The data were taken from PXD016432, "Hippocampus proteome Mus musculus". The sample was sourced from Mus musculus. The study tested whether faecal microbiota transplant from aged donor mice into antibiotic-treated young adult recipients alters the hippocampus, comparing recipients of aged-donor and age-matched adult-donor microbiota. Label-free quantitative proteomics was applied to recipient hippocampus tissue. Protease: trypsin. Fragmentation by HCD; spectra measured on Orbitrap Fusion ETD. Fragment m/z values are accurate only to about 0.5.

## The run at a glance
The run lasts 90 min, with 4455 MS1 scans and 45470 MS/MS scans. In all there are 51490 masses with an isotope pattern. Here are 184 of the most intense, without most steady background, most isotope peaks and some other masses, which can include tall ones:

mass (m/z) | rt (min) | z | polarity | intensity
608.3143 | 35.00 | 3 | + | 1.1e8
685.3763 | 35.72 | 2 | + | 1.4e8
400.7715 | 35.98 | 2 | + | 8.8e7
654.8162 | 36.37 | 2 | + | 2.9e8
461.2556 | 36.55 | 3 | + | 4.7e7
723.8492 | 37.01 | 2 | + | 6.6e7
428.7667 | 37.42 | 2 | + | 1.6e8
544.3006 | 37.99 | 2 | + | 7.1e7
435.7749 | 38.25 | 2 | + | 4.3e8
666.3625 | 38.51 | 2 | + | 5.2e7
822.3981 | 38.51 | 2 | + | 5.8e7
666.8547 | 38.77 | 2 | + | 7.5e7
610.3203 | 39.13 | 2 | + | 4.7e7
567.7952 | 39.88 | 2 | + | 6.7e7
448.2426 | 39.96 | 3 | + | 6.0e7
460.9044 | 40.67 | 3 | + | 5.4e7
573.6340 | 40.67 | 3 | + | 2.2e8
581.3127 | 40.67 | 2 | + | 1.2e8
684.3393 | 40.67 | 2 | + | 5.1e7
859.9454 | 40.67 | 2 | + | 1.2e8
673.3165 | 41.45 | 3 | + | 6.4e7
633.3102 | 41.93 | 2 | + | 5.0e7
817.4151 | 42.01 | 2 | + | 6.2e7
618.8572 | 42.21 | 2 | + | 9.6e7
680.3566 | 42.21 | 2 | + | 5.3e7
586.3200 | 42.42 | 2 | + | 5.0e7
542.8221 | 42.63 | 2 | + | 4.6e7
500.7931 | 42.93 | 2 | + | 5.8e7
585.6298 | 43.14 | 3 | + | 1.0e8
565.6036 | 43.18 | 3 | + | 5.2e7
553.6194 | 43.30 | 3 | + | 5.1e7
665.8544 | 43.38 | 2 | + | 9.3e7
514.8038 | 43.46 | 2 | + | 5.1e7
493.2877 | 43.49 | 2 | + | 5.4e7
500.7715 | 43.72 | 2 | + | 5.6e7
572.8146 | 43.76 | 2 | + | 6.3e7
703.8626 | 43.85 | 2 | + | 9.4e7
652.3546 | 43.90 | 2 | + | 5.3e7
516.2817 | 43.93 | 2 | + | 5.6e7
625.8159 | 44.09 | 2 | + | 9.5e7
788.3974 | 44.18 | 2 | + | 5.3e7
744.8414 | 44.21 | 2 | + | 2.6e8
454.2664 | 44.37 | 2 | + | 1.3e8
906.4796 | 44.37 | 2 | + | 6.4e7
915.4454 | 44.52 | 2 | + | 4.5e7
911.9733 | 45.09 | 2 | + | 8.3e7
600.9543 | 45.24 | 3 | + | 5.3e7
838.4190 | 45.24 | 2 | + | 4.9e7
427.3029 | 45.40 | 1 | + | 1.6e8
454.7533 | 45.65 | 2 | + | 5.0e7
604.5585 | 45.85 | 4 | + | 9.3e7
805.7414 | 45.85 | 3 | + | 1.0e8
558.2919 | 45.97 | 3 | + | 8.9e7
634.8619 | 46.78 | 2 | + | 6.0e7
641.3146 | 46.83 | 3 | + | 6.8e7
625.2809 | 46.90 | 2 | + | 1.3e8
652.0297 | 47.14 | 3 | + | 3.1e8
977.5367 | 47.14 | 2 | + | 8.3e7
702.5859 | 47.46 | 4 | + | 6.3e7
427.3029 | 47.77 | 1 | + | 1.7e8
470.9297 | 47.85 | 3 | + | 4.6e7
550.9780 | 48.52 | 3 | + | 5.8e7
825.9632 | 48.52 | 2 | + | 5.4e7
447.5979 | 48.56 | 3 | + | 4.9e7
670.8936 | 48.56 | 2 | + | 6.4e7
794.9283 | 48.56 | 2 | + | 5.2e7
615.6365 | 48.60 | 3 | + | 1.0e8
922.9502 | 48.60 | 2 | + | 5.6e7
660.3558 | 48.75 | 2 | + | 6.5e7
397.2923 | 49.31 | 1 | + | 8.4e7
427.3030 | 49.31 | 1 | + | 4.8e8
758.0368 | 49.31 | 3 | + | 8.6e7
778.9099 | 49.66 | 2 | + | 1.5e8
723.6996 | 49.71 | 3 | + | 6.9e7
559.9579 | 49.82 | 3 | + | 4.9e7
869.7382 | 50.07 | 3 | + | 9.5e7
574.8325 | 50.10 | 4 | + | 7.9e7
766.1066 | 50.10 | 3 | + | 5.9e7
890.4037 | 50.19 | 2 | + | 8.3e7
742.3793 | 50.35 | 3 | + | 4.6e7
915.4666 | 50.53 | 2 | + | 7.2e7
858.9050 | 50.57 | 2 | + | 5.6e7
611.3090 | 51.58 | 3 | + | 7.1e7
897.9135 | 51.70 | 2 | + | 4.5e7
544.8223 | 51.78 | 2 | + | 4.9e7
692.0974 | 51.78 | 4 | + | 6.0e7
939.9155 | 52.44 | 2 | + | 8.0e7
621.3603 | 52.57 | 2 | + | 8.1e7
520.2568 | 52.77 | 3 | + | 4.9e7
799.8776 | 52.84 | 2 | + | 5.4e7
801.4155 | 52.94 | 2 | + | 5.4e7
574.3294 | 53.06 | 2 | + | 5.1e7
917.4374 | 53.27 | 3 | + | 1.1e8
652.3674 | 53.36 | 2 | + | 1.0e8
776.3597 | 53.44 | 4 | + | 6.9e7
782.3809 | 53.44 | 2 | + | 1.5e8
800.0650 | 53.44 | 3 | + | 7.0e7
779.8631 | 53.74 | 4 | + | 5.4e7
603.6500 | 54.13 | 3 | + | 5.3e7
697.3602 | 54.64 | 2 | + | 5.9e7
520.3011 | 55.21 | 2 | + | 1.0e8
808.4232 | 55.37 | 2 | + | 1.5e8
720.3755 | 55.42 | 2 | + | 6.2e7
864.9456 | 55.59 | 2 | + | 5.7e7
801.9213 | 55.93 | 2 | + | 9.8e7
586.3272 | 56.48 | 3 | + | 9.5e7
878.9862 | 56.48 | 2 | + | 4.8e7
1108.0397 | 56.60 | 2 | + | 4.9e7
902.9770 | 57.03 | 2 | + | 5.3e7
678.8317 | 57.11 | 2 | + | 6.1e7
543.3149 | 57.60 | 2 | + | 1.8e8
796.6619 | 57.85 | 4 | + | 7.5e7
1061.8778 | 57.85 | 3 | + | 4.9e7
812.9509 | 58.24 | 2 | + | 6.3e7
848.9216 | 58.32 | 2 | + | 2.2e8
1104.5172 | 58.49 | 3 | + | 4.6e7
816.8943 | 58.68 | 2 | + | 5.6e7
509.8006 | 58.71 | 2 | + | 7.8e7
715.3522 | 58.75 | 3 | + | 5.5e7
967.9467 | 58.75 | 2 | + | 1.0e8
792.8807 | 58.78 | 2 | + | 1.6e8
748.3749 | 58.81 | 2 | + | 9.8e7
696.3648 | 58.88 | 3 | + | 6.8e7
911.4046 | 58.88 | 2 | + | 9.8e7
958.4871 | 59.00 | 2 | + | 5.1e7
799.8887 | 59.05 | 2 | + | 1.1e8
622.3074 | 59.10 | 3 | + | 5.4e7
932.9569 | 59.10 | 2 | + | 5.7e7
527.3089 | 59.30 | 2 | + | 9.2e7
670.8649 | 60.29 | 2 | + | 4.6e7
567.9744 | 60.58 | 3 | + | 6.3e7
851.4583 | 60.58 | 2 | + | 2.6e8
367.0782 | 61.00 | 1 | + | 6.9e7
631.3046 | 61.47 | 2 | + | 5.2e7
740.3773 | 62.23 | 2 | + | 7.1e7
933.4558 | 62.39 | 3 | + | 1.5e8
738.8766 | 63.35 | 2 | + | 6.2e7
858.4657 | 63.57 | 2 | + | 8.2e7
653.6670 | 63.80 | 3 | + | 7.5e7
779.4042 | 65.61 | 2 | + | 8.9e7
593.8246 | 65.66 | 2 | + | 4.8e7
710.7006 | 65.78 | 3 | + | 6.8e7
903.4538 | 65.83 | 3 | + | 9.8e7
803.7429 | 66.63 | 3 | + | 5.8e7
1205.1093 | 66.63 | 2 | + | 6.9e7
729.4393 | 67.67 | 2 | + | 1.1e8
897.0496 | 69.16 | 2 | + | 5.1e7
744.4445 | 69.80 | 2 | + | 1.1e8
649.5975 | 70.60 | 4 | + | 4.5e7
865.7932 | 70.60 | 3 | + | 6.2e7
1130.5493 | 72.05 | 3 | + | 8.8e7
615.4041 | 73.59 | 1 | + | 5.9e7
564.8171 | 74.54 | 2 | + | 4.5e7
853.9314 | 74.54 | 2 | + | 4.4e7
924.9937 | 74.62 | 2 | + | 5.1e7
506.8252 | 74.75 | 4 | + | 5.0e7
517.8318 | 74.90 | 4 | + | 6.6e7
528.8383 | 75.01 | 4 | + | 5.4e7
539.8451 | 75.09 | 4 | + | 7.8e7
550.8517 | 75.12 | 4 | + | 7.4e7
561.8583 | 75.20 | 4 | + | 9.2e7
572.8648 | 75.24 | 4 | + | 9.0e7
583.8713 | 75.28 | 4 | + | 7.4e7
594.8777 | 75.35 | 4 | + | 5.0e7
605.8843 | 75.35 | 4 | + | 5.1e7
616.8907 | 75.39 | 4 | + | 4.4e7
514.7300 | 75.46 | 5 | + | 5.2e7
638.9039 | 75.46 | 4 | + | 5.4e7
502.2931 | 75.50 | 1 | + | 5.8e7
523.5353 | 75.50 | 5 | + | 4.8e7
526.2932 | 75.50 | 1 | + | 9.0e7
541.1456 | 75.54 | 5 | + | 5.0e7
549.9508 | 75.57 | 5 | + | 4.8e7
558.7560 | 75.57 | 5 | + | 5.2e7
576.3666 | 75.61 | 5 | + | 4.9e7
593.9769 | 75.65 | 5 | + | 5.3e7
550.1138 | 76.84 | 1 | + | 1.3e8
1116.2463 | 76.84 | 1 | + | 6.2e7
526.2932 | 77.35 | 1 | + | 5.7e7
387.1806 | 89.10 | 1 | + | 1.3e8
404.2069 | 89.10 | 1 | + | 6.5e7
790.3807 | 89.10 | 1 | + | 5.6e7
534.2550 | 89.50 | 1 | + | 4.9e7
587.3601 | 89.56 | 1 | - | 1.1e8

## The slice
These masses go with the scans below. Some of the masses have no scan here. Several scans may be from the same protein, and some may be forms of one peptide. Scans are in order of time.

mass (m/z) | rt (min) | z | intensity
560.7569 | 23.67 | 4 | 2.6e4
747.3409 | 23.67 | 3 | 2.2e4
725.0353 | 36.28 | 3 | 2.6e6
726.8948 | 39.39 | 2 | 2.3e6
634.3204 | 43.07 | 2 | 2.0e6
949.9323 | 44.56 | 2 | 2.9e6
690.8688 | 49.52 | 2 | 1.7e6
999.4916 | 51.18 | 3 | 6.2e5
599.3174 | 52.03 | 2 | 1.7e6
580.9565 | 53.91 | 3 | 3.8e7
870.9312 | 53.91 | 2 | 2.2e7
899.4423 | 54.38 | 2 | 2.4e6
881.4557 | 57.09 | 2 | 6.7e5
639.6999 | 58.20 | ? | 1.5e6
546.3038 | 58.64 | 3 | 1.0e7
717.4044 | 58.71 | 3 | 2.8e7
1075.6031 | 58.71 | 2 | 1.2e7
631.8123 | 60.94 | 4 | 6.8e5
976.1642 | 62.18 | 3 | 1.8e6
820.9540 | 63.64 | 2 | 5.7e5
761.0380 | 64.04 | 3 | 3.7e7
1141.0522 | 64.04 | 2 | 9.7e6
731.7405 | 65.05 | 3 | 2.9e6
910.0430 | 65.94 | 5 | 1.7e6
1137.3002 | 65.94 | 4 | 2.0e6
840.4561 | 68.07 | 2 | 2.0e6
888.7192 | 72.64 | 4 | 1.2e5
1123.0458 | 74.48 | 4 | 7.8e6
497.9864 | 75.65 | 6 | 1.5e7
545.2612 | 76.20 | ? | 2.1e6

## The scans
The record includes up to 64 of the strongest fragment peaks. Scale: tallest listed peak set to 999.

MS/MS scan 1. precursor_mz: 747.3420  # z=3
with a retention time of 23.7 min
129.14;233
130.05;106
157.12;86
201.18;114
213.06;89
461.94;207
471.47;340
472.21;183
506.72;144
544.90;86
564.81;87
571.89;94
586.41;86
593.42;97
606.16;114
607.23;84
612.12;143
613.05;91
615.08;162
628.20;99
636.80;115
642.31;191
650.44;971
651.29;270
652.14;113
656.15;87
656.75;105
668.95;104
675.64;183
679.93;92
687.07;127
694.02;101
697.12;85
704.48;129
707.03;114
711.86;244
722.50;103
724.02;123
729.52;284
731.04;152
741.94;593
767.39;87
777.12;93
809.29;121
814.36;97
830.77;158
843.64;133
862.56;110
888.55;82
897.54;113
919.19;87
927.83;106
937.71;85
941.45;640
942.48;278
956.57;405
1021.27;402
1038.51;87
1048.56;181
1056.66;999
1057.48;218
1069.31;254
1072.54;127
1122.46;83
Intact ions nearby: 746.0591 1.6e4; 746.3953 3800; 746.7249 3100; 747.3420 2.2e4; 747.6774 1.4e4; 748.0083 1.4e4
Peak labels: y6 = 642.31; y7 +S = 729.52; y9 +PD = 941.45; y9²⁺ = 471.47; y11 +GA = 1069.31; y14²⁺ +GGA = 628.20; y19²⁺ = 927.83; y20²⁺ +G = 956.57; y21²⁺ +E = 1021.27; y22²⁺ +A = 1056.66; b12²⁺ = 586.41; b13²⁺ +G = 615.08; b14²⁺ +A = 650.44; b18²⁺ = 843.64; y1-H2O = 129.14; y9 isotope = 942.48
Possible identities:
1. KAEGEREGEGGAGAPDSSSFSSK | firm, 99%

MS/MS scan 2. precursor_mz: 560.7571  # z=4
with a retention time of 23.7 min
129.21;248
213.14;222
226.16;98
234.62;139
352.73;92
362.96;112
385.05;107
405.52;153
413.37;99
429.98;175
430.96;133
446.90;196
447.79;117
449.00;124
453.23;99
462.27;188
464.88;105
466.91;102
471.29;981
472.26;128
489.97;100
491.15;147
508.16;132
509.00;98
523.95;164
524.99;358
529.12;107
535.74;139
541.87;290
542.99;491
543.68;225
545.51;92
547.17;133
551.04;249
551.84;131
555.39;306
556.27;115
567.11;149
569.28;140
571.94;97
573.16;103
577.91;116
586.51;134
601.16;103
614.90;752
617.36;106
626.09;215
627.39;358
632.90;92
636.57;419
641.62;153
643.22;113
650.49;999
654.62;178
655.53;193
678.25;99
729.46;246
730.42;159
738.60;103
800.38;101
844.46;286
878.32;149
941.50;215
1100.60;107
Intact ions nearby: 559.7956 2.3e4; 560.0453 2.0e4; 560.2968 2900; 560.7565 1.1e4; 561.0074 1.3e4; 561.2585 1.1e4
Same neutral mass as scan 1, in a different charge state and at about the same time. Shared peaks include that scan's b12²⁺, b13²⁺, b14²⁺, y7, y9 and y9²⁺.
Peak labels: y5 = 555.39; y7 +SS = 729.46; y8 +D = 844.46; y9 +P = 941.50; y9²⁺ = 471.29; y11²⁺ +GA = 535.74; b7 = 800.38; b11 = 1100.60; b11²⁺ = 551.04; b12²⁺ +A = 586.51; b13²⁺ +G = 614.90; b14²⁺ +A = 650.49; y1-H2O = 129.21; y5 isotope = 556.27
Possible identities:
1. KAEGEREGEGGAGAPDSSSFSSK | good, 90%

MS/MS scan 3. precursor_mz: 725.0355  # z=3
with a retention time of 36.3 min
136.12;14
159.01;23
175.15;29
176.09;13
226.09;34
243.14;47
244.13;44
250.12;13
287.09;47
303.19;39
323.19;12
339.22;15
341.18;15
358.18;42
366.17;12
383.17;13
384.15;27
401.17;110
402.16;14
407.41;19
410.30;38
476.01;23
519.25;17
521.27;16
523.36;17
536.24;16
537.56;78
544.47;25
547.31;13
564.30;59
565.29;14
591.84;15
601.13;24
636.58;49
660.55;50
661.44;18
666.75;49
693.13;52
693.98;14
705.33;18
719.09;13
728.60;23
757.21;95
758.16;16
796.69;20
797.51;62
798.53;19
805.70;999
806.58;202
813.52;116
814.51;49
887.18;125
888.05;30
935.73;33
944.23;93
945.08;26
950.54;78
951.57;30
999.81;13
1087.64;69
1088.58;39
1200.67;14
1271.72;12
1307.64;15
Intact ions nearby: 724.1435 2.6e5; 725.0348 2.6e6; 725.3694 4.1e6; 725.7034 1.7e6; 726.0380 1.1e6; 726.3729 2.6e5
Peak labels: y1 +R = 175.15; y2 +K = 303.19; y7 = 813.52; y8 +H = 950.54; y8²⁺ = 476.01; y9 +H = 1087.64; y9²⁺ = 544.47; y10 +I = 1200.67; y10²⁺ = 601.13; y11 +A = 1271.72; y11²⁺ = 636.58; y12²⁺ +I = 693.13; y13²⁺ +A = 728.60; y14²⁺ +G = 757.21; y15²⁺ +P = 805.70; y16²⁺ +Y = 887.18; y17²⁺ +N = 944.23; b1 +[+43.0058]-D = 159.01; b2 +Q = 287.09; b3 +N = 401.17; b4 +Y = 564.30; b3-NH3 = 384.15; imm Y = 136.12; b3 isotope = 402.16; b4 isotope = 565.29; y7 isotope = 814.51; y8 isotope = 951.57; y9 isotope = 1088.58
Possible identities:
1. [+43.0058]-DQNYPGAIAIHHPNVAEKR | fair, 80%

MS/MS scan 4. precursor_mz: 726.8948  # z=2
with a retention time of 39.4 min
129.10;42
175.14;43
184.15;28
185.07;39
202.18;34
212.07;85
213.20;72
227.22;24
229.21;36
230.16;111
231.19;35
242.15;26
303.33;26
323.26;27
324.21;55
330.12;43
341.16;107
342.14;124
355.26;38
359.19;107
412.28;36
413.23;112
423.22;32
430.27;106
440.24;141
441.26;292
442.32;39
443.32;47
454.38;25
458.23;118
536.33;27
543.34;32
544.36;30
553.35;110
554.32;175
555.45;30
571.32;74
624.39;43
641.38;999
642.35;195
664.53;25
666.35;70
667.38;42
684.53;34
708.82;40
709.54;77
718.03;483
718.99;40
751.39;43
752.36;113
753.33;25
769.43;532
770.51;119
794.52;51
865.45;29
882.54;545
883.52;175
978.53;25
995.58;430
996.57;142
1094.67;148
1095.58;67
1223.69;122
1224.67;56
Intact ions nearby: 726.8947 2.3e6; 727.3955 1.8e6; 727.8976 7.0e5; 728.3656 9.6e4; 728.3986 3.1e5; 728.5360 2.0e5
Peak labels: y1 +R = 175.14; y4 +PSA = 430.27; y5 +N = 544.36; y6 +P = 641.38; y7 +Q = 769.43; y8 +L = 882.54; y9 +L = 995.58; y10 +V = 1094.67; y11 +E = 1223.69; b2 +QT = 230.16; b3 +E = 359.19; b4 +V = 458.23; b5 +L = 571.32; b6 +L = 684.53; y2-NH3 = 229.21; y4-H2O = 412.28; y4-NH3 = 413.23; y6-NH3 = 624.39; y7-H2O = 751.39; y7-NH3 = 752.36; y8-NH3 = 865.45; y9-NH3 = 978.53; b2-H2O = 212.07; b3-H2O = 341.16; b3-NH3 = 342.14; b4-H2O = 440.24; b4-NH3 = 441.26; b5-H2O = 553.35; b5-NH3 = 554.32; b6-H2O = 666.35; b7-H2O = 794.52; a2 = 202.18; a5 = 543.34; p-H2O²⁺ = 718.03; b4-NH3 isotope = 442.32; b5-NH3 isotope = 555.45; y6 isotope = 642.35; y7-NH3 isotope = 753.33; y7 isotope = 770.51; y8 isotope = 883.52; y9 isotope = 996.57; y10 isotope = 1095.58; y11 isotope = 1224.67
Possible identities:
1. QTEVLLQPNPSAR | firm, 99%

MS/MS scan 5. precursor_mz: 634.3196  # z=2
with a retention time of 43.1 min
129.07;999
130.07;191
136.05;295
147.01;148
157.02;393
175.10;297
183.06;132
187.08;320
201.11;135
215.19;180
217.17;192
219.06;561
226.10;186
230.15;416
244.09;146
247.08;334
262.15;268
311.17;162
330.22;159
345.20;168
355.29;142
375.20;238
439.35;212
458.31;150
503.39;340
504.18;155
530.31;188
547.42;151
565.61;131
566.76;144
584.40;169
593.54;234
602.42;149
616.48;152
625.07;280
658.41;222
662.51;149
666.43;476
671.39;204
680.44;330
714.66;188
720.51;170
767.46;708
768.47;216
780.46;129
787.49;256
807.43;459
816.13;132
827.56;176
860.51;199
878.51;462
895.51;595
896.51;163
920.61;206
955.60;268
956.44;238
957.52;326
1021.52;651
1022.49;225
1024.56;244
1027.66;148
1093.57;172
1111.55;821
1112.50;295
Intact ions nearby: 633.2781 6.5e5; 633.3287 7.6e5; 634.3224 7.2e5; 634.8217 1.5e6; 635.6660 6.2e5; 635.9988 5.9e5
Peak labels: y1 +R = 175.10; y2 +S = 262.15; y3 +L = 375.20; y4 +Q = 503.39; y5 +Y = 666.43; y6 +T = 767.46; y7 +Q = 895.51; y8 +E = 1024.56; y9 +S = 1111.55; b1 +[+43.0058]-I = 157.02; b2 +S = 244.09; b5 +EQT = 602.42; b9 = 1093.57; y7-NH3 = 878.51; b2-H2O = 226.10; b3-H2O = 355.29; b5-H2O = 584.40; a1 = 129.07; a3 = 345.20; imm Y = 136.05; y6 isotope = 768.47; y7 isotope = 896.51; y9 isotope = 1112.50
Possible identities:
1. [+43.0058]-ISEQTYQLSR | good, 85%

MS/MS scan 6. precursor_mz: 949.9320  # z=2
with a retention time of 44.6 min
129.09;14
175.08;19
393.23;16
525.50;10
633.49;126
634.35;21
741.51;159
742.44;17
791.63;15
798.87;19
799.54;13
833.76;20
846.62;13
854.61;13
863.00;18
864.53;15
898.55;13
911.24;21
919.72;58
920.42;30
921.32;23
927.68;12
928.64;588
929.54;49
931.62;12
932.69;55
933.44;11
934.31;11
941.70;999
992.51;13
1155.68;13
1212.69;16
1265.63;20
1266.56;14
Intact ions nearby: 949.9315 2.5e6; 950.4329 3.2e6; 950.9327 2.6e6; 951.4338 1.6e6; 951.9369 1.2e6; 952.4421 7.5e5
Peak labels: y3 +AFR = 393.23; y7 = 920.42; y10 +SEE = 1265.63; y10²⁺ = 633.49; y12²⁺ +TD = 741.51; y10 isotope = 1266.56
Possible identities:
1. [+43.0058]-MKDTDSEEEIREAFR | good, 85%

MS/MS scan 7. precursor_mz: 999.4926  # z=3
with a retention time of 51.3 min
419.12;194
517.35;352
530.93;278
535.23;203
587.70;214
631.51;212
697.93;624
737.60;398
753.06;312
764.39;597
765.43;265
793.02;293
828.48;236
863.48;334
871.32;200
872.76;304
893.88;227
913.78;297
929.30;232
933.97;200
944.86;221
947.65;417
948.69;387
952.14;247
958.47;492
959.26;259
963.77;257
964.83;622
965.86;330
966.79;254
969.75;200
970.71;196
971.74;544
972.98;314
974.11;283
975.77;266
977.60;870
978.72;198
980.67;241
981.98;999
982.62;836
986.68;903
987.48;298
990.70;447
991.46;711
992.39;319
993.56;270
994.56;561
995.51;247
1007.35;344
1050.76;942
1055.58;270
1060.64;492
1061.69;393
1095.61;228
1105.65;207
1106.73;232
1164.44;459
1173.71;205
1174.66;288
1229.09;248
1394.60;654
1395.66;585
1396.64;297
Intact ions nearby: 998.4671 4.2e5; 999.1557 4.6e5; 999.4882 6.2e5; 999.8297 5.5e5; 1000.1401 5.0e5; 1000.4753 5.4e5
Peak labels: y4 = 535.23; y6 +TQ = 764.39; y7 +V = 863.48; y8 +M = 994.56; y9 +T = 1095.61; y12 +PSD = 1394.60; y12²⁺ = 697.93; b8 = 947.65; b9 +I = 1060.64; b9²⁺ = 530.93; b10 +L = 1173.71; b10²⁺ = 587.70; b13²⁺ +SNV = 737.60; b16²⁺ +QPS = 893.88; y6 isotope = 765.43; y8 isotope = 995.51; b9 isotope = 1061.69; y12 isotope = 1395.66
Possible identities:
1. YRIEQGSLILSNVQPSDTMVTQC[+57.0215]EAR via the M+1 peak | good, 85%

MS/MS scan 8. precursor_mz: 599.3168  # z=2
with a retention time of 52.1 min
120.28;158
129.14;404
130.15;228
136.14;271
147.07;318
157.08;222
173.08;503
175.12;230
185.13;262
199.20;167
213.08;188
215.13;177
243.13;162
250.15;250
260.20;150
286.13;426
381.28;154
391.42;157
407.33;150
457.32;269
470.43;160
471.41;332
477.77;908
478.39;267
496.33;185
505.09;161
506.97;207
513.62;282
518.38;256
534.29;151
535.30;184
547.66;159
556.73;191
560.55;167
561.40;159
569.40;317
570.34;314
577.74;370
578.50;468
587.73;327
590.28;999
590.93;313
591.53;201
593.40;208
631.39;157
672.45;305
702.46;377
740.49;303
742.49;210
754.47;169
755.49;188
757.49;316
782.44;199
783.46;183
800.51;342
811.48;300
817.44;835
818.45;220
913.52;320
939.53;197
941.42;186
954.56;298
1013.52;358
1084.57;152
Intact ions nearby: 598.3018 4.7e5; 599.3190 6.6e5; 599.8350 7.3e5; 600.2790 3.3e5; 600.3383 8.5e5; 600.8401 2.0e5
Peak labels: y1 +R = 175.12; y6 = 740.49; y7 +A = 811.48; y9 +SD = 1013.52; y10 +A = 1084.57; b2 +LA = 185.13; b8-H2O = 757.49; a2 or y1-H2O = 157.08; p-H2O²⁺ = 590.28; imm F = 120.28
Possible identities:
1. LASDAGIFFTR | fair, 70%

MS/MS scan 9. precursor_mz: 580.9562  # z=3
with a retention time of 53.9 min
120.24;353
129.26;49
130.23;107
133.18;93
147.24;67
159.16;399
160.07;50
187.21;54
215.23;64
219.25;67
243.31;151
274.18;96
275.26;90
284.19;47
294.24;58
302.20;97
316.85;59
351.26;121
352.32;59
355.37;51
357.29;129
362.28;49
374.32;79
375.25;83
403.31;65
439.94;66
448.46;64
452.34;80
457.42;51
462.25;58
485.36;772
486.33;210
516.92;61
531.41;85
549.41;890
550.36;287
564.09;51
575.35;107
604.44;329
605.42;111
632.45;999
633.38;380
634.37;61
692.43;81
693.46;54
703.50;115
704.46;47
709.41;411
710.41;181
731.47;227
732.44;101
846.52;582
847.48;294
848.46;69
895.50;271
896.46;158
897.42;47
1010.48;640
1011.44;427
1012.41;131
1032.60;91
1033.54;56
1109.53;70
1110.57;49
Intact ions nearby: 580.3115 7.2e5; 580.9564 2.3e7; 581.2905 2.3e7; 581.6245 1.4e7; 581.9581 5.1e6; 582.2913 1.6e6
Peak labels: y1 +K = 147.24; y2 +F = 294.24; y3 +G = 351.26; y4 +T = 452.34; y5 +P = 549.41; y6 +C[+57.0215] = 709.41; y6²⁺ = 355.37; y7 +W = 895.50; y7²⁺ = 448.46; y8 +D = 1010.48; y9 +V = 1109.53; b3 +RSI = 357.29; b4 +Q = 485.36; b4²⁺ = 243.31; b5 +F = 632.45; b5²⁺ = 316.85; b6 +V = 731.47; b7 +D = 846.52; b8 +W = 1032.60; b8²⁺ = 516.92; y1-NH3 = 130.23; y5-H2O = 531.41; a5 = 604.44; a6 = 703.50; p-H2O³⁺ = 575.35; imm F = 120.24; imm W = 159.16; b4 isotope = 486.33; y5 isotope = 550.36; b5 isotope = 633.38; y6 isotope = 710.41; b6 isotope = 732.44; b7 isotope = 847.48; y7 isotope = 896.46; y8 isotope = 1011.44; b8 isotope = 1033.54; y9 isotope = 1110.57
Possible identities:
1. RSIQFVDWC[+57.0215]PTGFK | firm, 99%

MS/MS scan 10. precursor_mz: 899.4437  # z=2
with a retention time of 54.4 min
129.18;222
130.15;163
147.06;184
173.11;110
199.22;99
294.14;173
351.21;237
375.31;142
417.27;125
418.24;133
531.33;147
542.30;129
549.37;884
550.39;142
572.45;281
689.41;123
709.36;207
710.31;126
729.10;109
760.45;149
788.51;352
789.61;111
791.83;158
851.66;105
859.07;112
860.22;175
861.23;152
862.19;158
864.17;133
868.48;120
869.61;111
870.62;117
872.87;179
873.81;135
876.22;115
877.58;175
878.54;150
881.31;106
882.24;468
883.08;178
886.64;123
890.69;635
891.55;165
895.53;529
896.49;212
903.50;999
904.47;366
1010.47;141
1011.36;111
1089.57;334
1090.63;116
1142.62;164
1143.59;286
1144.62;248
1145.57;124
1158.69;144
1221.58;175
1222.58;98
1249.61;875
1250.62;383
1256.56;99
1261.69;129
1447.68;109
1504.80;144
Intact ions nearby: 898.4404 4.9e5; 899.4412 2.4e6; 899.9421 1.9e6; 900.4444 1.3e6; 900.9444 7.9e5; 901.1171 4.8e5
Relative to scan 9, this peptide measures about 57.03 Da heavier. Shared peaks include that scan's y1, y2, y3, y5, y6, y7 and y8. Moved by the same mass: that scan's b4 to 542.30, b5 to 689.41, b6 to 788.51, b7 to 903.50, b8 to 1089.57.
Peak labels: y1 +K = 147.06; y2 +F = 294.14; y3 +G = 351.21; y5 +PT = 549.37; y6 +C[+57.0215] = 709.36; y7 +W = 895.53; y8 +D = 1010.47; y10 +FV = 1256.56; b4 = 542.30; b5 +F = 689.41; b6 +V = 788.51; b7 +D = 903.50; b8 +W = 1089.57; b9 +C[+57.0215] = 1249.61; b11 +PT = 1447.68; b12 +G = 1504.80; y1-H2O = 129.18; y5-H2O = 531.33; a6 = 760.45; a9 = 1221.58; p-H2O²⁺ = 890.69; y5 isotope = 550.39; b6 isotope = 789.61; y7 isotope = 896.49; b7 isotope = 904.47; y8 isotope = 1011.36; b8 isotope = 1090.63; b9 isotope = 1250.62
Possible identities:
1. [+57.0215]-RSIQFVDWC[+57.0215]PTGFK | tentative, 50%

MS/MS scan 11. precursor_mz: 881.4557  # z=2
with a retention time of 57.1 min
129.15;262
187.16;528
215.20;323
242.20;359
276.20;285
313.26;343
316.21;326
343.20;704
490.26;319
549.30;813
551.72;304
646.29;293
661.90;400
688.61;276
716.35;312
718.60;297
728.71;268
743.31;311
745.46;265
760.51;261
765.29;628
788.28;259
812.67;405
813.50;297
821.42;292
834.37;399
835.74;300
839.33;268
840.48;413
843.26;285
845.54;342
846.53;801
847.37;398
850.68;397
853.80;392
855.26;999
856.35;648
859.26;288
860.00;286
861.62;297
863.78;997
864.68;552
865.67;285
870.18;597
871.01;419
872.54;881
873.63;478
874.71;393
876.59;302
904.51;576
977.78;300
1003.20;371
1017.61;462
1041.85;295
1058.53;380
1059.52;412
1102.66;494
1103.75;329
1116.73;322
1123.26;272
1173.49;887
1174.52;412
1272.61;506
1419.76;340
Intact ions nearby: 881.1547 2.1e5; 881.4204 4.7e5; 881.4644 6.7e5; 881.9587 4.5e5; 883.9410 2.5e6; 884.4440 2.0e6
Peak labels: no assignments
Possible identities: no peptide assigned

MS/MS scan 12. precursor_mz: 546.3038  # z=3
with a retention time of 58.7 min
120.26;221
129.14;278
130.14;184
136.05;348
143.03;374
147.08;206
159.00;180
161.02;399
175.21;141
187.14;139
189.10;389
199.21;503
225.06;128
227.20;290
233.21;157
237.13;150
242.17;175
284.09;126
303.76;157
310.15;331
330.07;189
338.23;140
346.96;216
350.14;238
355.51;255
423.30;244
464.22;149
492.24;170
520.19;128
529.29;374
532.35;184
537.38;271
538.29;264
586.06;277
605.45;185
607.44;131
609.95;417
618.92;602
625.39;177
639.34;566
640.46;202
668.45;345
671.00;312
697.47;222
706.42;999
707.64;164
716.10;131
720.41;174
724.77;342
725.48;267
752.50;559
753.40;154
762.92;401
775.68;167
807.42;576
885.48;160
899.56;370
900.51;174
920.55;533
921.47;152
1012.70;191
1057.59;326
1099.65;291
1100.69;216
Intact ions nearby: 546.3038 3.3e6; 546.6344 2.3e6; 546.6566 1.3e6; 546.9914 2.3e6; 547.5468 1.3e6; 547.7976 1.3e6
Peak labels: y1 +K = 147.08; y2 +Y = 310.15; y3 +L = 423.30; y5 +TD = 639.34; y6 +L = 752.50; y7 +F = 899.56; y8 +L = 1012.70; y10²⁺ +HS = 618.92; y11²⁺ +V = 668.45; y12²⁺ +L = 724.77; y13²⁺ +T = 775.68; b2 +ST = 189.10; b6 = 625.39; b8 +LF = 885.48; y1-H2O = 129.14; y12-H2O²⁺ = 716.10; b3-H2O = 284.09; b7-H2O = 720.41; a2 = 161.02; y4 or b5 = 538.29; y9 or b10 = 1099.65; imm F = 120.26; imm Y = 136.05; y5 isotope = 640.46; y6 isotope = 753.40; y7 isotope = 900.51
Possible identities:
1. STLVHSLFLTDLYK | firm, 99%

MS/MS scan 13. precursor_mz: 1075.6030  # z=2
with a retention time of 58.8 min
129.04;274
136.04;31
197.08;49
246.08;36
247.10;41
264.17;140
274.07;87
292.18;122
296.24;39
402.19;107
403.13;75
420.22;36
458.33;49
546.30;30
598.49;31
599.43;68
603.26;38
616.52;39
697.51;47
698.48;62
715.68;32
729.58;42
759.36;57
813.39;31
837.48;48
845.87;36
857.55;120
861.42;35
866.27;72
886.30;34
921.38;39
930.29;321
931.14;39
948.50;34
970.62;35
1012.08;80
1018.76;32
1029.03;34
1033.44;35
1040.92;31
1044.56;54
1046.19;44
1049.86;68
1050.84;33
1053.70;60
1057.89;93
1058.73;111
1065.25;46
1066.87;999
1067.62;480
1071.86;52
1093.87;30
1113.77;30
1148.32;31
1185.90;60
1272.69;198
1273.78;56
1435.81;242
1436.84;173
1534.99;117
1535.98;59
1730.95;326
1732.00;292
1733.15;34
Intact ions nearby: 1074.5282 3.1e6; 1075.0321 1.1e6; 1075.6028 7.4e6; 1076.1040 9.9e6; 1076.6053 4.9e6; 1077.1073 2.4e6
Peak labels: y4 = 458.33; y7 +SLA = 729.58; y8 +Q = 857.55; y9 +I = 970.62; y10 +T = 1071.86; y11 +N = 1185.90; y12 +S = 1272.69; y13 +Y = 1435.81; y14 +V = 1534.99; y16 +PV = 1730.95; y16²⁺ = 866.27; y17²⁺ +K = 930.29; b2 +QY = 292.18; b3 +K = 420.22; b5 +PV = 616.52; b6 +V = 715.68; y10-H2O = 1053.70; b3-H2O = 402.19; b5-H2O = 598.49; b5-NH3 = 599.43; b6-H2O = 697.51; b6-NH3 = 698.48; b7-NH3 = 861.42; b8-NH3 = 948.50; a2 = 264.17; y2 or b2-H2O = 274.07; p-H2O²⁺ = 1066.87; imm Y = 136.04; y12 isotope = 1273.78; y13 isotope = 1436.84; y14 isotope = 1535.98; y16 isotope = 1732.00
Possible identities:
1. QYKPVVYSNTIQSLAAIVR | firm, 99%

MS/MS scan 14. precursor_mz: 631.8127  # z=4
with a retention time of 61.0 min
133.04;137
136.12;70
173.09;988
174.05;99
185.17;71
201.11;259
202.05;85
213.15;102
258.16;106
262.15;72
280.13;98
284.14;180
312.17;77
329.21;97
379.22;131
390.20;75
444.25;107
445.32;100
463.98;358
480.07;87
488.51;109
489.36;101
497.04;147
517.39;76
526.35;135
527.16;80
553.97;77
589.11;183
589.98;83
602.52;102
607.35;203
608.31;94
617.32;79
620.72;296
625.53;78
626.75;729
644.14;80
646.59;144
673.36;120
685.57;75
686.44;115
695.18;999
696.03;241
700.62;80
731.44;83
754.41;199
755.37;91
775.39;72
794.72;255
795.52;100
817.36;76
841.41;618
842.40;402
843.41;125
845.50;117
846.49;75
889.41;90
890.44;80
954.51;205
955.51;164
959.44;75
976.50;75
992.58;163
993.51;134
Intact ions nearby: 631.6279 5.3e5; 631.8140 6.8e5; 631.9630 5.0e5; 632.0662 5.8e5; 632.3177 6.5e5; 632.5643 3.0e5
Peak labels: y3 +KSR = 390.20; y5 +LV = 602.52; y6 +E = 731.44; y7 +N = 845.50; y8 +F = 992.58; y8²⁺ = 497.04; y10²⁺ +AL = 589.11; y11²⁺ +D = 646.59; y12²⁺ +P = 695.18; y12³⁺ = 463.98; y13²⁺ +C[+57.0215] = 775.39; b3 +AAH = 280.13; b4 +V = 379.22; b5 +F = 526.35; b6 +F = 673.36; b8 +TD = 889.41; b9 +S = 976.50; b11²⁺ +C[+57.0215]P = 617.32; y7 isotope = 846.49
Possible identities:
1. AAHVFFTDSC[+57.0215]PDALFNELVKSR | firm, 99%

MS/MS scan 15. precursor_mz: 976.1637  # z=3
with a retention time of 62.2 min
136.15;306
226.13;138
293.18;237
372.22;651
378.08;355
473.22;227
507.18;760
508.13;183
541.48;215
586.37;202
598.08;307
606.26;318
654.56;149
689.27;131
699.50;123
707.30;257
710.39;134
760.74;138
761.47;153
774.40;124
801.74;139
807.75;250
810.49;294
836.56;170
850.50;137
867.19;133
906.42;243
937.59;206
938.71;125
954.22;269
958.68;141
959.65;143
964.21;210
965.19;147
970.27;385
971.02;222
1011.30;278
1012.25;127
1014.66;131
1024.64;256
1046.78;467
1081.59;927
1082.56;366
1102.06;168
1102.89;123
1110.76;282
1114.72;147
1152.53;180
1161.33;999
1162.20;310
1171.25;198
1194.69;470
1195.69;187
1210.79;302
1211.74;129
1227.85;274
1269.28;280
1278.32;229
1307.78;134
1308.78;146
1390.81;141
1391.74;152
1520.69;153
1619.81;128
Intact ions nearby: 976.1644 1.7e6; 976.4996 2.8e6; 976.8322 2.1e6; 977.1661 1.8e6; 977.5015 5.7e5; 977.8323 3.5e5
Peak labels: y3 +PQK = 372.22; y4 +T = 473.22; y5 +L = 586.37; y6 +I = 699.50; y7 +H = 836.56; y8 +T = 937.59; y9 +S = 1024.64; y10 +G = 1081.59; y10²⁺ = 541.48; y11 +I = 1194.69; y11²⁺ = 598.08; y12 +L = 1307.78; y12²⁺ = 654.56; y17²⁺ = 954.22; y18²⁺ +N = 1011.30; y19²⁺ +A = 1046.78; y20²⁺ +Q = 1110.76; y21²⁺ +T = 1161.33; y22²⁺ +V = 1210.79; y22³⁺ = 807.75; y23³⁺ +E = 850.50; b3 +C[+39.9949]AY = 378.08; b4 +E = 507.18; b5 +V = 606.26; b6 +T = 707.30; b8 +QA = 906.42; b13 = 1520.69; b13²⁺ = 760.74; b14 +V = 1619.81; b14²⁺ = 810.49; b15²⁺ +L = 867.19; b20²⁺ = 1114.72; b21²⁺ +I = 1171.25; b22²⁺ +L = 1227.85; b23²⁺ +T = 1278.32; b25²⁺ +PQ = 1390.81; b6-H2O = 689.27; b23-H2O²⁺ = 1269.28; p-H2O³⁺ = 970.27; imm Y = 136.15; b4 isotope = 508.13; y8 isotope = 938.71; y10 isotope = 1082.56; y11 isotope = 1195.69
Possible identities:
1. C[+39.9949]AYEVTQANGKWEVLIGSTHILTPQK | fair, 70%

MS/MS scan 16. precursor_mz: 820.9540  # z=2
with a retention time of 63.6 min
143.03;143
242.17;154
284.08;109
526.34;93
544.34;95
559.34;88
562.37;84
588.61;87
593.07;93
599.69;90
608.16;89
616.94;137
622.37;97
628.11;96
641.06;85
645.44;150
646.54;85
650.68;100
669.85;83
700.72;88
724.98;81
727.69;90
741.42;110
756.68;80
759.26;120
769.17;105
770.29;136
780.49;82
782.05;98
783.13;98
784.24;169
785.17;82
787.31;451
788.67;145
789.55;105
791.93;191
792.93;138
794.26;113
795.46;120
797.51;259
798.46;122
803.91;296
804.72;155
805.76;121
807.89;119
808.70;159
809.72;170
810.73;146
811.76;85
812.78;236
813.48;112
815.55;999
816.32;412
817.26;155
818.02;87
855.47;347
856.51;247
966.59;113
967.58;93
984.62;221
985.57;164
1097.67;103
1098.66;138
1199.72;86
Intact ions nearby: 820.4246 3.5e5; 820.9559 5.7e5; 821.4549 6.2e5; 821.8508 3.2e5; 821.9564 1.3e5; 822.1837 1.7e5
Peak labels: y2 +HK = 284.08; y5 +TLF = 645.44; y7 +PL = 855.47; y8 +E = 984.62; y9 +I = 1097.67; b1 +[+43.0058]-V = 143.03; b2 +V = 242.17; y8-H2O = 966.59; y4-H2O or b5-H2O = 526.34; b5 or y4 = 544.34; y7 isotope = 856.51; y8 isotope = 985.57
Possible identities:
1. [+43.0058]-VVSNTIEPLTLFHK | good, 85%

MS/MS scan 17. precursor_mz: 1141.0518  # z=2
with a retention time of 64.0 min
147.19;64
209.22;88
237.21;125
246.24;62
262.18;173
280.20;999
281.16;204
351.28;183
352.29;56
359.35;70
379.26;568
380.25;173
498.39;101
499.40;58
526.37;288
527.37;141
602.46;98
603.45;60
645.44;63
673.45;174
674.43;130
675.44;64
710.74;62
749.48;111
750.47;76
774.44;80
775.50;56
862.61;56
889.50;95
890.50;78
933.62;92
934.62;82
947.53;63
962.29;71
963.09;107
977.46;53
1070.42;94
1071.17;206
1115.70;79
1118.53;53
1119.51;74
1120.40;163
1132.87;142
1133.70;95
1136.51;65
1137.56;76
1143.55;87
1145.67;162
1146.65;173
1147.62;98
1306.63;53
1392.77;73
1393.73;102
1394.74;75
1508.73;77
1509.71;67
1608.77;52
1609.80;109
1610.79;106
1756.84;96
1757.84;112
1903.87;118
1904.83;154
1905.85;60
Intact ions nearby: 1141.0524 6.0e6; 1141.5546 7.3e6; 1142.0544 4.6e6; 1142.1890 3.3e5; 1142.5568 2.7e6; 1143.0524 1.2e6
Compared with scan 14, the neutral mass is about 243.13 Da lighter. Recurring here: scan 14's b3, b4, b5, b6 and b8. Moved by the same mass: that scan's y3 to 147.19 (y1 here), y5 to 359.35 (y3 here), y7 to 602.46 (y5 here), y8 to 749.48 (y6 here).
Peak labels: y1 +K = 147.19; y2 +V = 246.24; y3 +L = 359.35; y5 +NE = 602.46; y6 +F = 749.48; y7 +L = 862.61; y8 +A = 933.62; y10 +PD = 1145.67; y12 +SC[+57.0215] = 1392.77; y14 +TD = 1608.77; y18²⁺ = 1070.42; b3 +AAH = 280.20; b4 +V = 379.26; b5 +F = 526.37; b6 +F = 673.45; b7 +T = 774.44; b8 +D = 889.50; b10 +SC[+57.0215] = 1136.51; b3-H2O = 262.18; b10-H2O = 1118.53; b10-NH3 = 1119.51; b17-H2O = 1904.83; a4 = 351.28; a5 = 498.39; a6 = 645.44; p-NH3²⁺ = 1132.87; b4 isotope = 380.25
Possible identities:
1. AAHVFFTDSC[+57.0215]PDALFNELVK | firm, 99%

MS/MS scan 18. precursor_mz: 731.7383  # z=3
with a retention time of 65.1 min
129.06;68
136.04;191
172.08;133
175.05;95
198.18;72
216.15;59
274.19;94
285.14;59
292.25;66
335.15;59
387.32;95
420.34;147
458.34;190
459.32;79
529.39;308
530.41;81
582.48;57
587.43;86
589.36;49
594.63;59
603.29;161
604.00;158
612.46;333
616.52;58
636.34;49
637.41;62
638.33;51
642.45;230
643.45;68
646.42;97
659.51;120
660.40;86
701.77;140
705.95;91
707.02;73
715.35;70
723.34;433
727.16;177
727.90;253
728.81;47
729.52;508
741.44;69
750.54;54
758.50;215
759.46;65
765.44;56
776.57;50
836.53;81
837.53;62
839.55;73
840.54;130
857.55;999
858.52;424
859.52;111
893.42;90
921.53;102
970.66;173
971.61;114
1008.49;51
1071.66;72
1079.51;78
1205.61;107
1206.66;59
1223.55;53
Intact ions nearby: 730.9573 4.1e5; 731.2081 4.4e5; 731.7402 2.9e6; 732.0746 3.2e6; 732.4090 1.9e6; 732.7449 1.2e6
Against scan 13, this peptide measures about 43.00 Da heavier. Shared peaks include scan 13's y4, y7, y8, y9 and y10. Moved by the same mass: scan 13's b2 to 335.15, b5 to 659.51, b6 to 758.50.
Peak labels: y1 +R = 175.05; y2 +V = 274.19; y3 +I = 387.32; y4 +A = 458.34; y5 +A = 529.39; y6 +L = 642.45; y7 +S = 729.52; y8 +Q = 857.55; y9 +I = 970.66; y10 +T = 1071.66; b1 +[+43.0058]-Q = 172.08; b2 +Y = 335.15; b5 +KPV = 659.51; b6 +V = 758.50; b7 +Y = 921.53; b8 +S = 1008.49; b10 +NT = 1223.55; b10²⁺ = 612.46; b13²⁺ +IQS = 776.57; y8-H2O = 839.55; y8-NH3 = 840.54; b6-NH3 = 741.44; b10-H2O = 1205.61; imm Y = 136.04; y4 isotope = 459.32; y5 isotope = 530.41; y6 isotope = 643.45; b6 isotope = 759.46; y8 isotope = 858.52; y9 isotope = 971.61
Possible identities:
1. [+43.0058]-QYKPVVYSNTIQSLAAIVR | fair, 80%

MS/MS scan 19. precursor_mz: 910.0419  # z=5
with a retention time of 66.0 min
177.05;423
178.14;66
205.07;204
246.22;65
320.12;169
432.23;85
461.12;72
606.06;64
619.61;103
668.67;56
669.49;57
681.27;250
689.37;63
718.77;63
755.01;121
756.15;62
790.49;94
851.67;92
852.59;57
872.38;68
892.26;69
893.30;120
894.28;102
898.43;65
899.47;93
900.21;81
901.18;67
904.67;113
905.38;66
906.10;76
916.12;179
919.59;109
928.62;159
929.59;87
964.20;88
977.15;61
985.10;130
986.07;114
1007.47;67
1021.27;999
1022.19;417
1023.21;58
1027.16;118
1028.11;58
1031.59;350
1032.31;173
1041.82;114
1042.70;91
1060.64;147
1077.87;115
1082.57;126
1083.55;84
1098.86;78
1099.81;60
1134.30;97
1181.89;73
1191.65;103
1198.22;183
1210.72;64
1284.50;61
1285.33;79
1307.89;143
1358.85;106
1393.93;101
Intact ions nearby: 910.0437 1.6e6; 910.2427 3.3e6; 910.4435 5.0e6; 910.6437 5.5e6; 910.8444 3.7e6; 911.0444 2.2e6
Peak labels: y2 +AR = 246.22; y4 +GE = 432.23; y7 +SGI = 689.37; y8 +T = 790.49; y9 +E = 919.59; y10 +Y = 1082.57; y11 +K = 1210.72; y11²⁺ = 606.06; y15²⁺ = 851.67; y18²⁺ +PIE = 1021.27; y19²⁺ +L = 1077.87; y20²⁺ +L = 1134.30; y21²⁺ +D = 1191.65; b2 +GF = 205.07; b3 +D = 320.12; b24²⁺ = 1358.85; y23-H2O²⁺ = 1307.89; a2 = 177.05; y16²⁺ or y24-H2O³⁺ = 916.12; y27-H2O³⁺ or y27-NH3³⁺ = 1031.59; y10 isotope = 1083.55
Possible identities:
1. GFDPSSPVLH[+57.0215]ELTFQAMSYDLLPIENDVYKYETSGIGEAR | speculative, 20%
2. GFDPSSPVLHELTFQAM[+57.0215]SYDLLPIENDVYKYETSGIGEAR | speculative, 10%
3. GFDPSSPVLHE[+57.0215]LTFQAMSYDLLPIENDVYKYETSGIGEAR | speculative, 5%

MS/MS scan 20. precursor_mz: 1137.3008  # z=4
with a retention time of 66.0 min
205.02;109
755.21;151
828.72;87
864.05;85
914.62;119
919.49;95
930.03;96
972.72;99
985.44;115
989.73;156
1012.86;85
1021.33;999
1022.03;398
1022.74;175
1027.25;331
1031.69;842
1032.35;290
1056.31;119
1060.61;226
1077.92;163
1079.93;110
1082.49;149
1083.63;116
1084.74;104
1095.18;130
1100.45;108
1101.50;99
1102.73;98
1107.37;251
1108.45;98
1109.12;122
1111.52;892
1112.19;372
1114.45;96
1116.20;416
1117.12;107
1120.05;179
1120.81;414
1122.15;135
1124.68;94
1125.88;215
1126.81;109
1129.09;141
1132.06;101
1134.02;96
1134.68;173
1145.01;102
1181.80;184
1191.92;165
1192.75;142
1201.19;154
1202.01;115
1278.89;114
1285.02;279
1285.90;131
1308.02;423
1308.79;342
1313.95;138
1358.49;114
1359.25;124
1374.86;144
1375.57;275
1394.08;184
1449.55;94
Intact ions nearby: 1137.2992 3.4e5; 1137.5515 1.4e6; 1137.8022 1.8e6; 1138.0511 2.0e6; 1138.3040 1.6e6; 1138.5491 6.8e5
Peak labels: y9 = 919.49; y10 +Y = 1082.49; y17²⁺ = 972.72; y18²⁺ +P = 1021.33; y20²⁺ +LL = 1134.02; y21²⁺ +D = 1191.92; y27³⁺ = 1056.31; b2 +GF = 205.02; b15²⁺ = 828.72; b16²⁺ +A = 864.05; y10 isotope = 1083.63
Possible identities:
1. GFDPSSPVLHELTFQAM[+57.0215]SYDLLPIENDVYKYETSGIGEAR | speculative, 15%
2. [+57.0215]-GFDPSSPVLHELTFQAMSYDLLPIENDVYKYETSGIGEAR | speculative, 10%
3. GFDPSSPVLH[+57.0215]ELTFQAMSYDLLPIENDVYKYETSGIGEAR | speculative, 5%

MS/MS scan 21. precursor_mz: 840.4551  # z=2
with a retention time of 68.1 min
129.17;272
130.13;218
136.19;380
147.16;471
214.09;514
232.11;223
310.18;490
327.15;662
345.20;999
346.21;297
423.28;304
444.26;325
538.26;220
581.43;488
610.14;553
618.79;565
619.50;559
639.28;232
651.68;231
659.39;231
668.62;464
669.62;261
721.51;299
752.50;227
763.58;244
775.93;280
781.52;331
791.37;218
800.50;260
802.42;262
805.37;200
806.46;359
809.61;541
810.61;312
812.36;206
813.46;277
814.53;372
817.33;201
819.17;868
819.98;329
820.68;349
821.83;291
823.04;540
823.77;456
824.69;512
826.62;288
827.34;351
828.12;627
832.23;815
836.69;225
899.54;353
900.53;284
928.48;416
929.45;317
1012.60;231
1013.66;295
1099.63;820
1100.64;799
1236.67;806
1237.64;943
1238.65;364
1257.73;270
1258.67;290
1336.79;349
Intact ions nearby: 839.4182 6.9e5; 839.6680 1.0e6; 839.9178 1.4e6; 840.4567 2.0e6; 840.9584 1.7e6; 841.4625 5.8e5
Relative to scan 12, the neutral mass is about 43.01 Da heavier. Shared peaks include that scan's y3, y5, y6, y7, y8, y10²⁺, y11²⁺ and y13²⁺. Shifted by that mass: scan 12's b2 to 232.11, b8 to 928.48.
Peak labels: y1 +K = 147.16; y2 +Y = 310.18; y3 +L = 423.28; y4 +D = 538.26; y5 +T = 639.28; y6 +L = 752.50; y7 +F = 899.54; y8 +L = 1012.60; y9 +S = 1099.63; y10 +H = 1236.67; y10²⁺ = 618.79; y11²⁺ +V = 668.62; y13²⁺ +TL = 775.93; b2 +[+43.0058]-ST = 232.11; b3 +L = 345.20; b4 +V = 444.26; b5 +H = 581.43; b7 +SL = 781.52; b8 +F = 928.48; b11 +LTD = 1257.73; y1-H2O = 129.17; y11-H2O²⁺ = 659.39; b2-H2O = 214.09; b3-H2O = 327.15; imm Y = 136.19; b8 isotope = 929.45
Possible identities:
1. [+43.0058]-STLVHSLFLTDLYK | good, 90%

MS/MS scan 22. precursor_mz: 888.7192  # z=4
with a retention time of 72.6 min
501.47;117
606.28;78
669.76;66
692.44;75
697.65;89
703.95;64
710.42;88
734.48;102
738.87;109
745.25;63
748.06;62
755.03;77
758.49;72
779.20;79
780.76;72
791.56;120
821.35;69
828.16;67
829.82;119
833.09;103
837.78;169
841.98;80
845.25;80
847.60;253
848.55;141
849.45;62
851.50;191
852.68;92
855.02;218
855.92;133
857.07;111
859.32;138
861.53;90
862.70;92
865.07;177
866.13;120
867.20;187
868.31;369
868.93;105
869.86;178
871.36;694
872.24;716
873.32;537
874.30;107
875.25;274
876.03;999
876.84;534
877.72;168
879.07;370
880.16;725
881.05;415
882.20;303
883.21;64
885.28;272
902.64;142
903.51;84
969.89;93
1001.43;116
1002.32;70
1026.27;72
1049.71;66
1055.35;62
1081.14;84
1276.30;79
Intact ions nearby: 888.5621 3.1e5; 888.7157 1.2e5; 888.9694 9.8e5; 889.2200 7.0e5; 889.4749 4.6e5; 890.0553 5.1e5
Peak labels: y6 = 692.44; y7 +V = 791.56; y9 +PI = 1001.43; y9²⁺ = 501.47; y16²⁺ = 862.70; y18²⁺ +IT = 969.89; y25³⁺ = 902.64; b5 = 606.28; b6 +Q = 734.48; b7 +I = 847.60; b23²⁺ = 1276.30; b7 isotope = 848.55; y9 isotope = 1002.32
Possible identities:
1. [+43.0058]-LIQHAQIPPEDSEIITNMAHLGVPIVTDSTLR | speculative, 35%

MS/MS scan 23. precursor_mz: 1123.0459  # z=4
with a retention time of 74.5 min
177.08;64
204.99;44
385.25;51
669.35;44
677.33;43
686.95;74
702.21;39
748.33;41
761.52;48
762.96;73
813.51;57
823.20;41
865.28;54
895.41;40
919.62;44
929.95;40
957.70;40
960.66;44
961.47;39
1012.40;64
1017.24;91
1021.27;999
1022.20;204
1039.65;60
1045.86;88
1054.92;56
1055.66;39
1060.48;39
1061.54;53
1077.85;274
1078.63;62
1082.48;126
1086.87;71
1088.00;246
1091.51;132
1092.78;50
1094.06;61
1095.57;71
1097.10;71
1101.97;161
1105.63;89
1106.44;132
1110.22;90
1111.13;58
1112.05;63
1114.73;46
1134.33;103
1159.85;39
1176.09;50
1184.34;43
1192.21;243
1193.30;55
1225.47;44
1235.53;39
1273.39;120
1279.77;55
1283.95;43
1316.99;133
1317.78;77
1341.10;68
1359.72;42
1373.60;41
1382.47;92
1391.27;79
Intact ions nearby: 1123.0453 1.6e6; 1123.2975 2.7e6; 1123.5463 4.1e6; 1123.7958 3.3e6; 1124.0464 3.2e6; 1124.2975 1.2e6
Peak labels: y9 = 919.62; y10 +Y = 1082.48; y12 +YK = 1373.60; y18²⁺ = 1021.27; y19²⁺ +L = 1077.85; y20²⁺ +L = 1134.33; y22²⁺ +YD = 1273.39; y23²⁺ +S = 1316.99; y24²⁺ +M = 1382.47; b2 +GF = 204.99; b12 = 1279.77; b20²⁺ = 1112.05; a2 = 177.08
Possible identities:
1. GFDPSSPVLHELTFQAMSYDLLPIENDVYKYETSGIGEAR | good, 90%

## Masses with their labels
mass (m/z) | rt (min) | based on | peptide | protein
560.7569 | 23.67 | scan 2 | KAEGEREGEGGAGAPDSSSFSSK | Map1a
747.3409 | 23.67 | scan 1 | KAEGEREGEGGAGAPDSSSFSSK | Map1a
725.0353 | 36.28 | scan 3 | [+43.0058]-DQNYPGAIAIHHPNVAEKR (uncertain) | Protease 1 (P15636) of Achromobacter lyticus, a contaminant, if the peptide is right
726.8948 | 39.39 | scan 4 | QTEVLLQPNPSAR | Sh3glb2
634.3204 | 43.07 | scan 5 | [+43.0058]-ISEQTYQLSR | Stxbp1
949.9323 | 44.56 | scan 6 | [+43.0058]-MKDTDSEEEIREAFR | Calm1 (or a close relative)
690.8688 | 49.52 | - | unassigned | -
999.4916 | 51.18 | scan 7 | YRIEQGSLILSNVQPSDTMVTQC[+57.0215]EAR via the M+1 peak | L1cam
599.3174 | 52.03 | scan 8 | LASDAGIFFTR (uncertain) | Sh3glb2, if the peptide is right
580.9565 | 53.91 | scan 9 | RSIQFVDWC[+57.0215]PTGFK | Tuba1b (or a close relative)
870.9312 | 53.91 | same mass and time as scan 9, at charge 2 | RSIQFVDWC[+57.0215]PTGFK | Tuba1b (or a close relative)
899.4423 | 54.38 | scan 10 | [+57.0215]-RSIQFVDWC[+57.0215]PTGFK (uncertain) | Tuba1b (or a close relative), if the peptide is right
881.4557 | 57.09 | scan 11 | unassigned | -
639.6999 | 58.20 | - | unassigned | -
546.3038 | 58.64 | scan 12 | STLVHSLFLTDLYK | Septin5
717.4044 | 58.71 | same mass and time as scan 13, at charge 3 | QYKPVVYSNTIQSLAAIVR | Gnao1
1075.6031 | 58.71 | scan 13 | QYKPVVYSNTIQSLAAIVR | Gnao1
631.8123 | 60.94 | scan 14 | AAHVFFTDSC[+57.0215]PDALFNELVKSR | Stxbp1
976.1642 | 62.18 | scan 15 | C[+39.9949]AYEVTQANGKWEVLIGSTHILTPQK (uncertain) | Stxbp1, if the peptide is right
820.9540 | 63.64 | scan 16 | [+43.0058]-VVSNTIEPLTLFHK | Map1a
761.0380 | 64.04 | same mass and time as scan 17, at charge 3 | AAHVFFTDSC[+57.0215]PDALFNELVK | Stxbp1
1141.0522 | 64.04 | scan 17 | AAHVFFTDSC[+57.0215]PDALFNELVK | Stxbp1
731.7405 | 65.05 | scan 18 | [+43.0058]-QYKPVVYSNTIQSLAAIVR (uncertain) | Gnao1, if the peptide is right
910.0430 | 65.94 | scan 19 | GFDPSSPVLH[+57.0215]ELTFQAMSYDLLPIENDVYKYETSGIGEAR (only a guess) | Stxbp1, if the peptide is right
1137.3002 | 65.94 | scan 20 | GFDPSSPVLHELTFQAM[+57.0215]SYDLLPIENDVYKYETSGIGEAR (only a guess) | Stxbp1, if the peptide is right
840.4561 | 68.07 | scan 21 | [+43.0058]-STLVHSLFLTDLYK | Septin5
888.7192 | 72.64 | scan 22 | [+43.0058]-LIQHAQIPPEDSEIITNMAHLGVPIVTDSTLR (only a guess) | Stxbp1, if the peptide is right
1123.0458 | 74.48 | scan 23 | GFDPSSPVLHELTFQAMSYDLLPIENDVYKYETSGIGEAR | Stxbp1
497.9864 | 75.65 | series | probably a PEG-type polymer or detergent, one of a series with steps of C2H4O | -
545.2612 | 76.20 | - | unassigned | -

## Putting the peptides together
- Scans 1, 2 and 16: 2 peptides of Microtubule-associated protein 1A (Map1a, Q9QYR6). These scans cover residues 179-192 and 1882-1904 of its 2776 residues.
- Scans 5, 14, 17 and 23: 4 peptides of Syntaxin-binding protein 1 (Stxbp1, O08599). These scans cover residues 101-122, 236-275 and 468-477 of its 594 residues. Scans 15, 19, 20 and 22 may belong here too.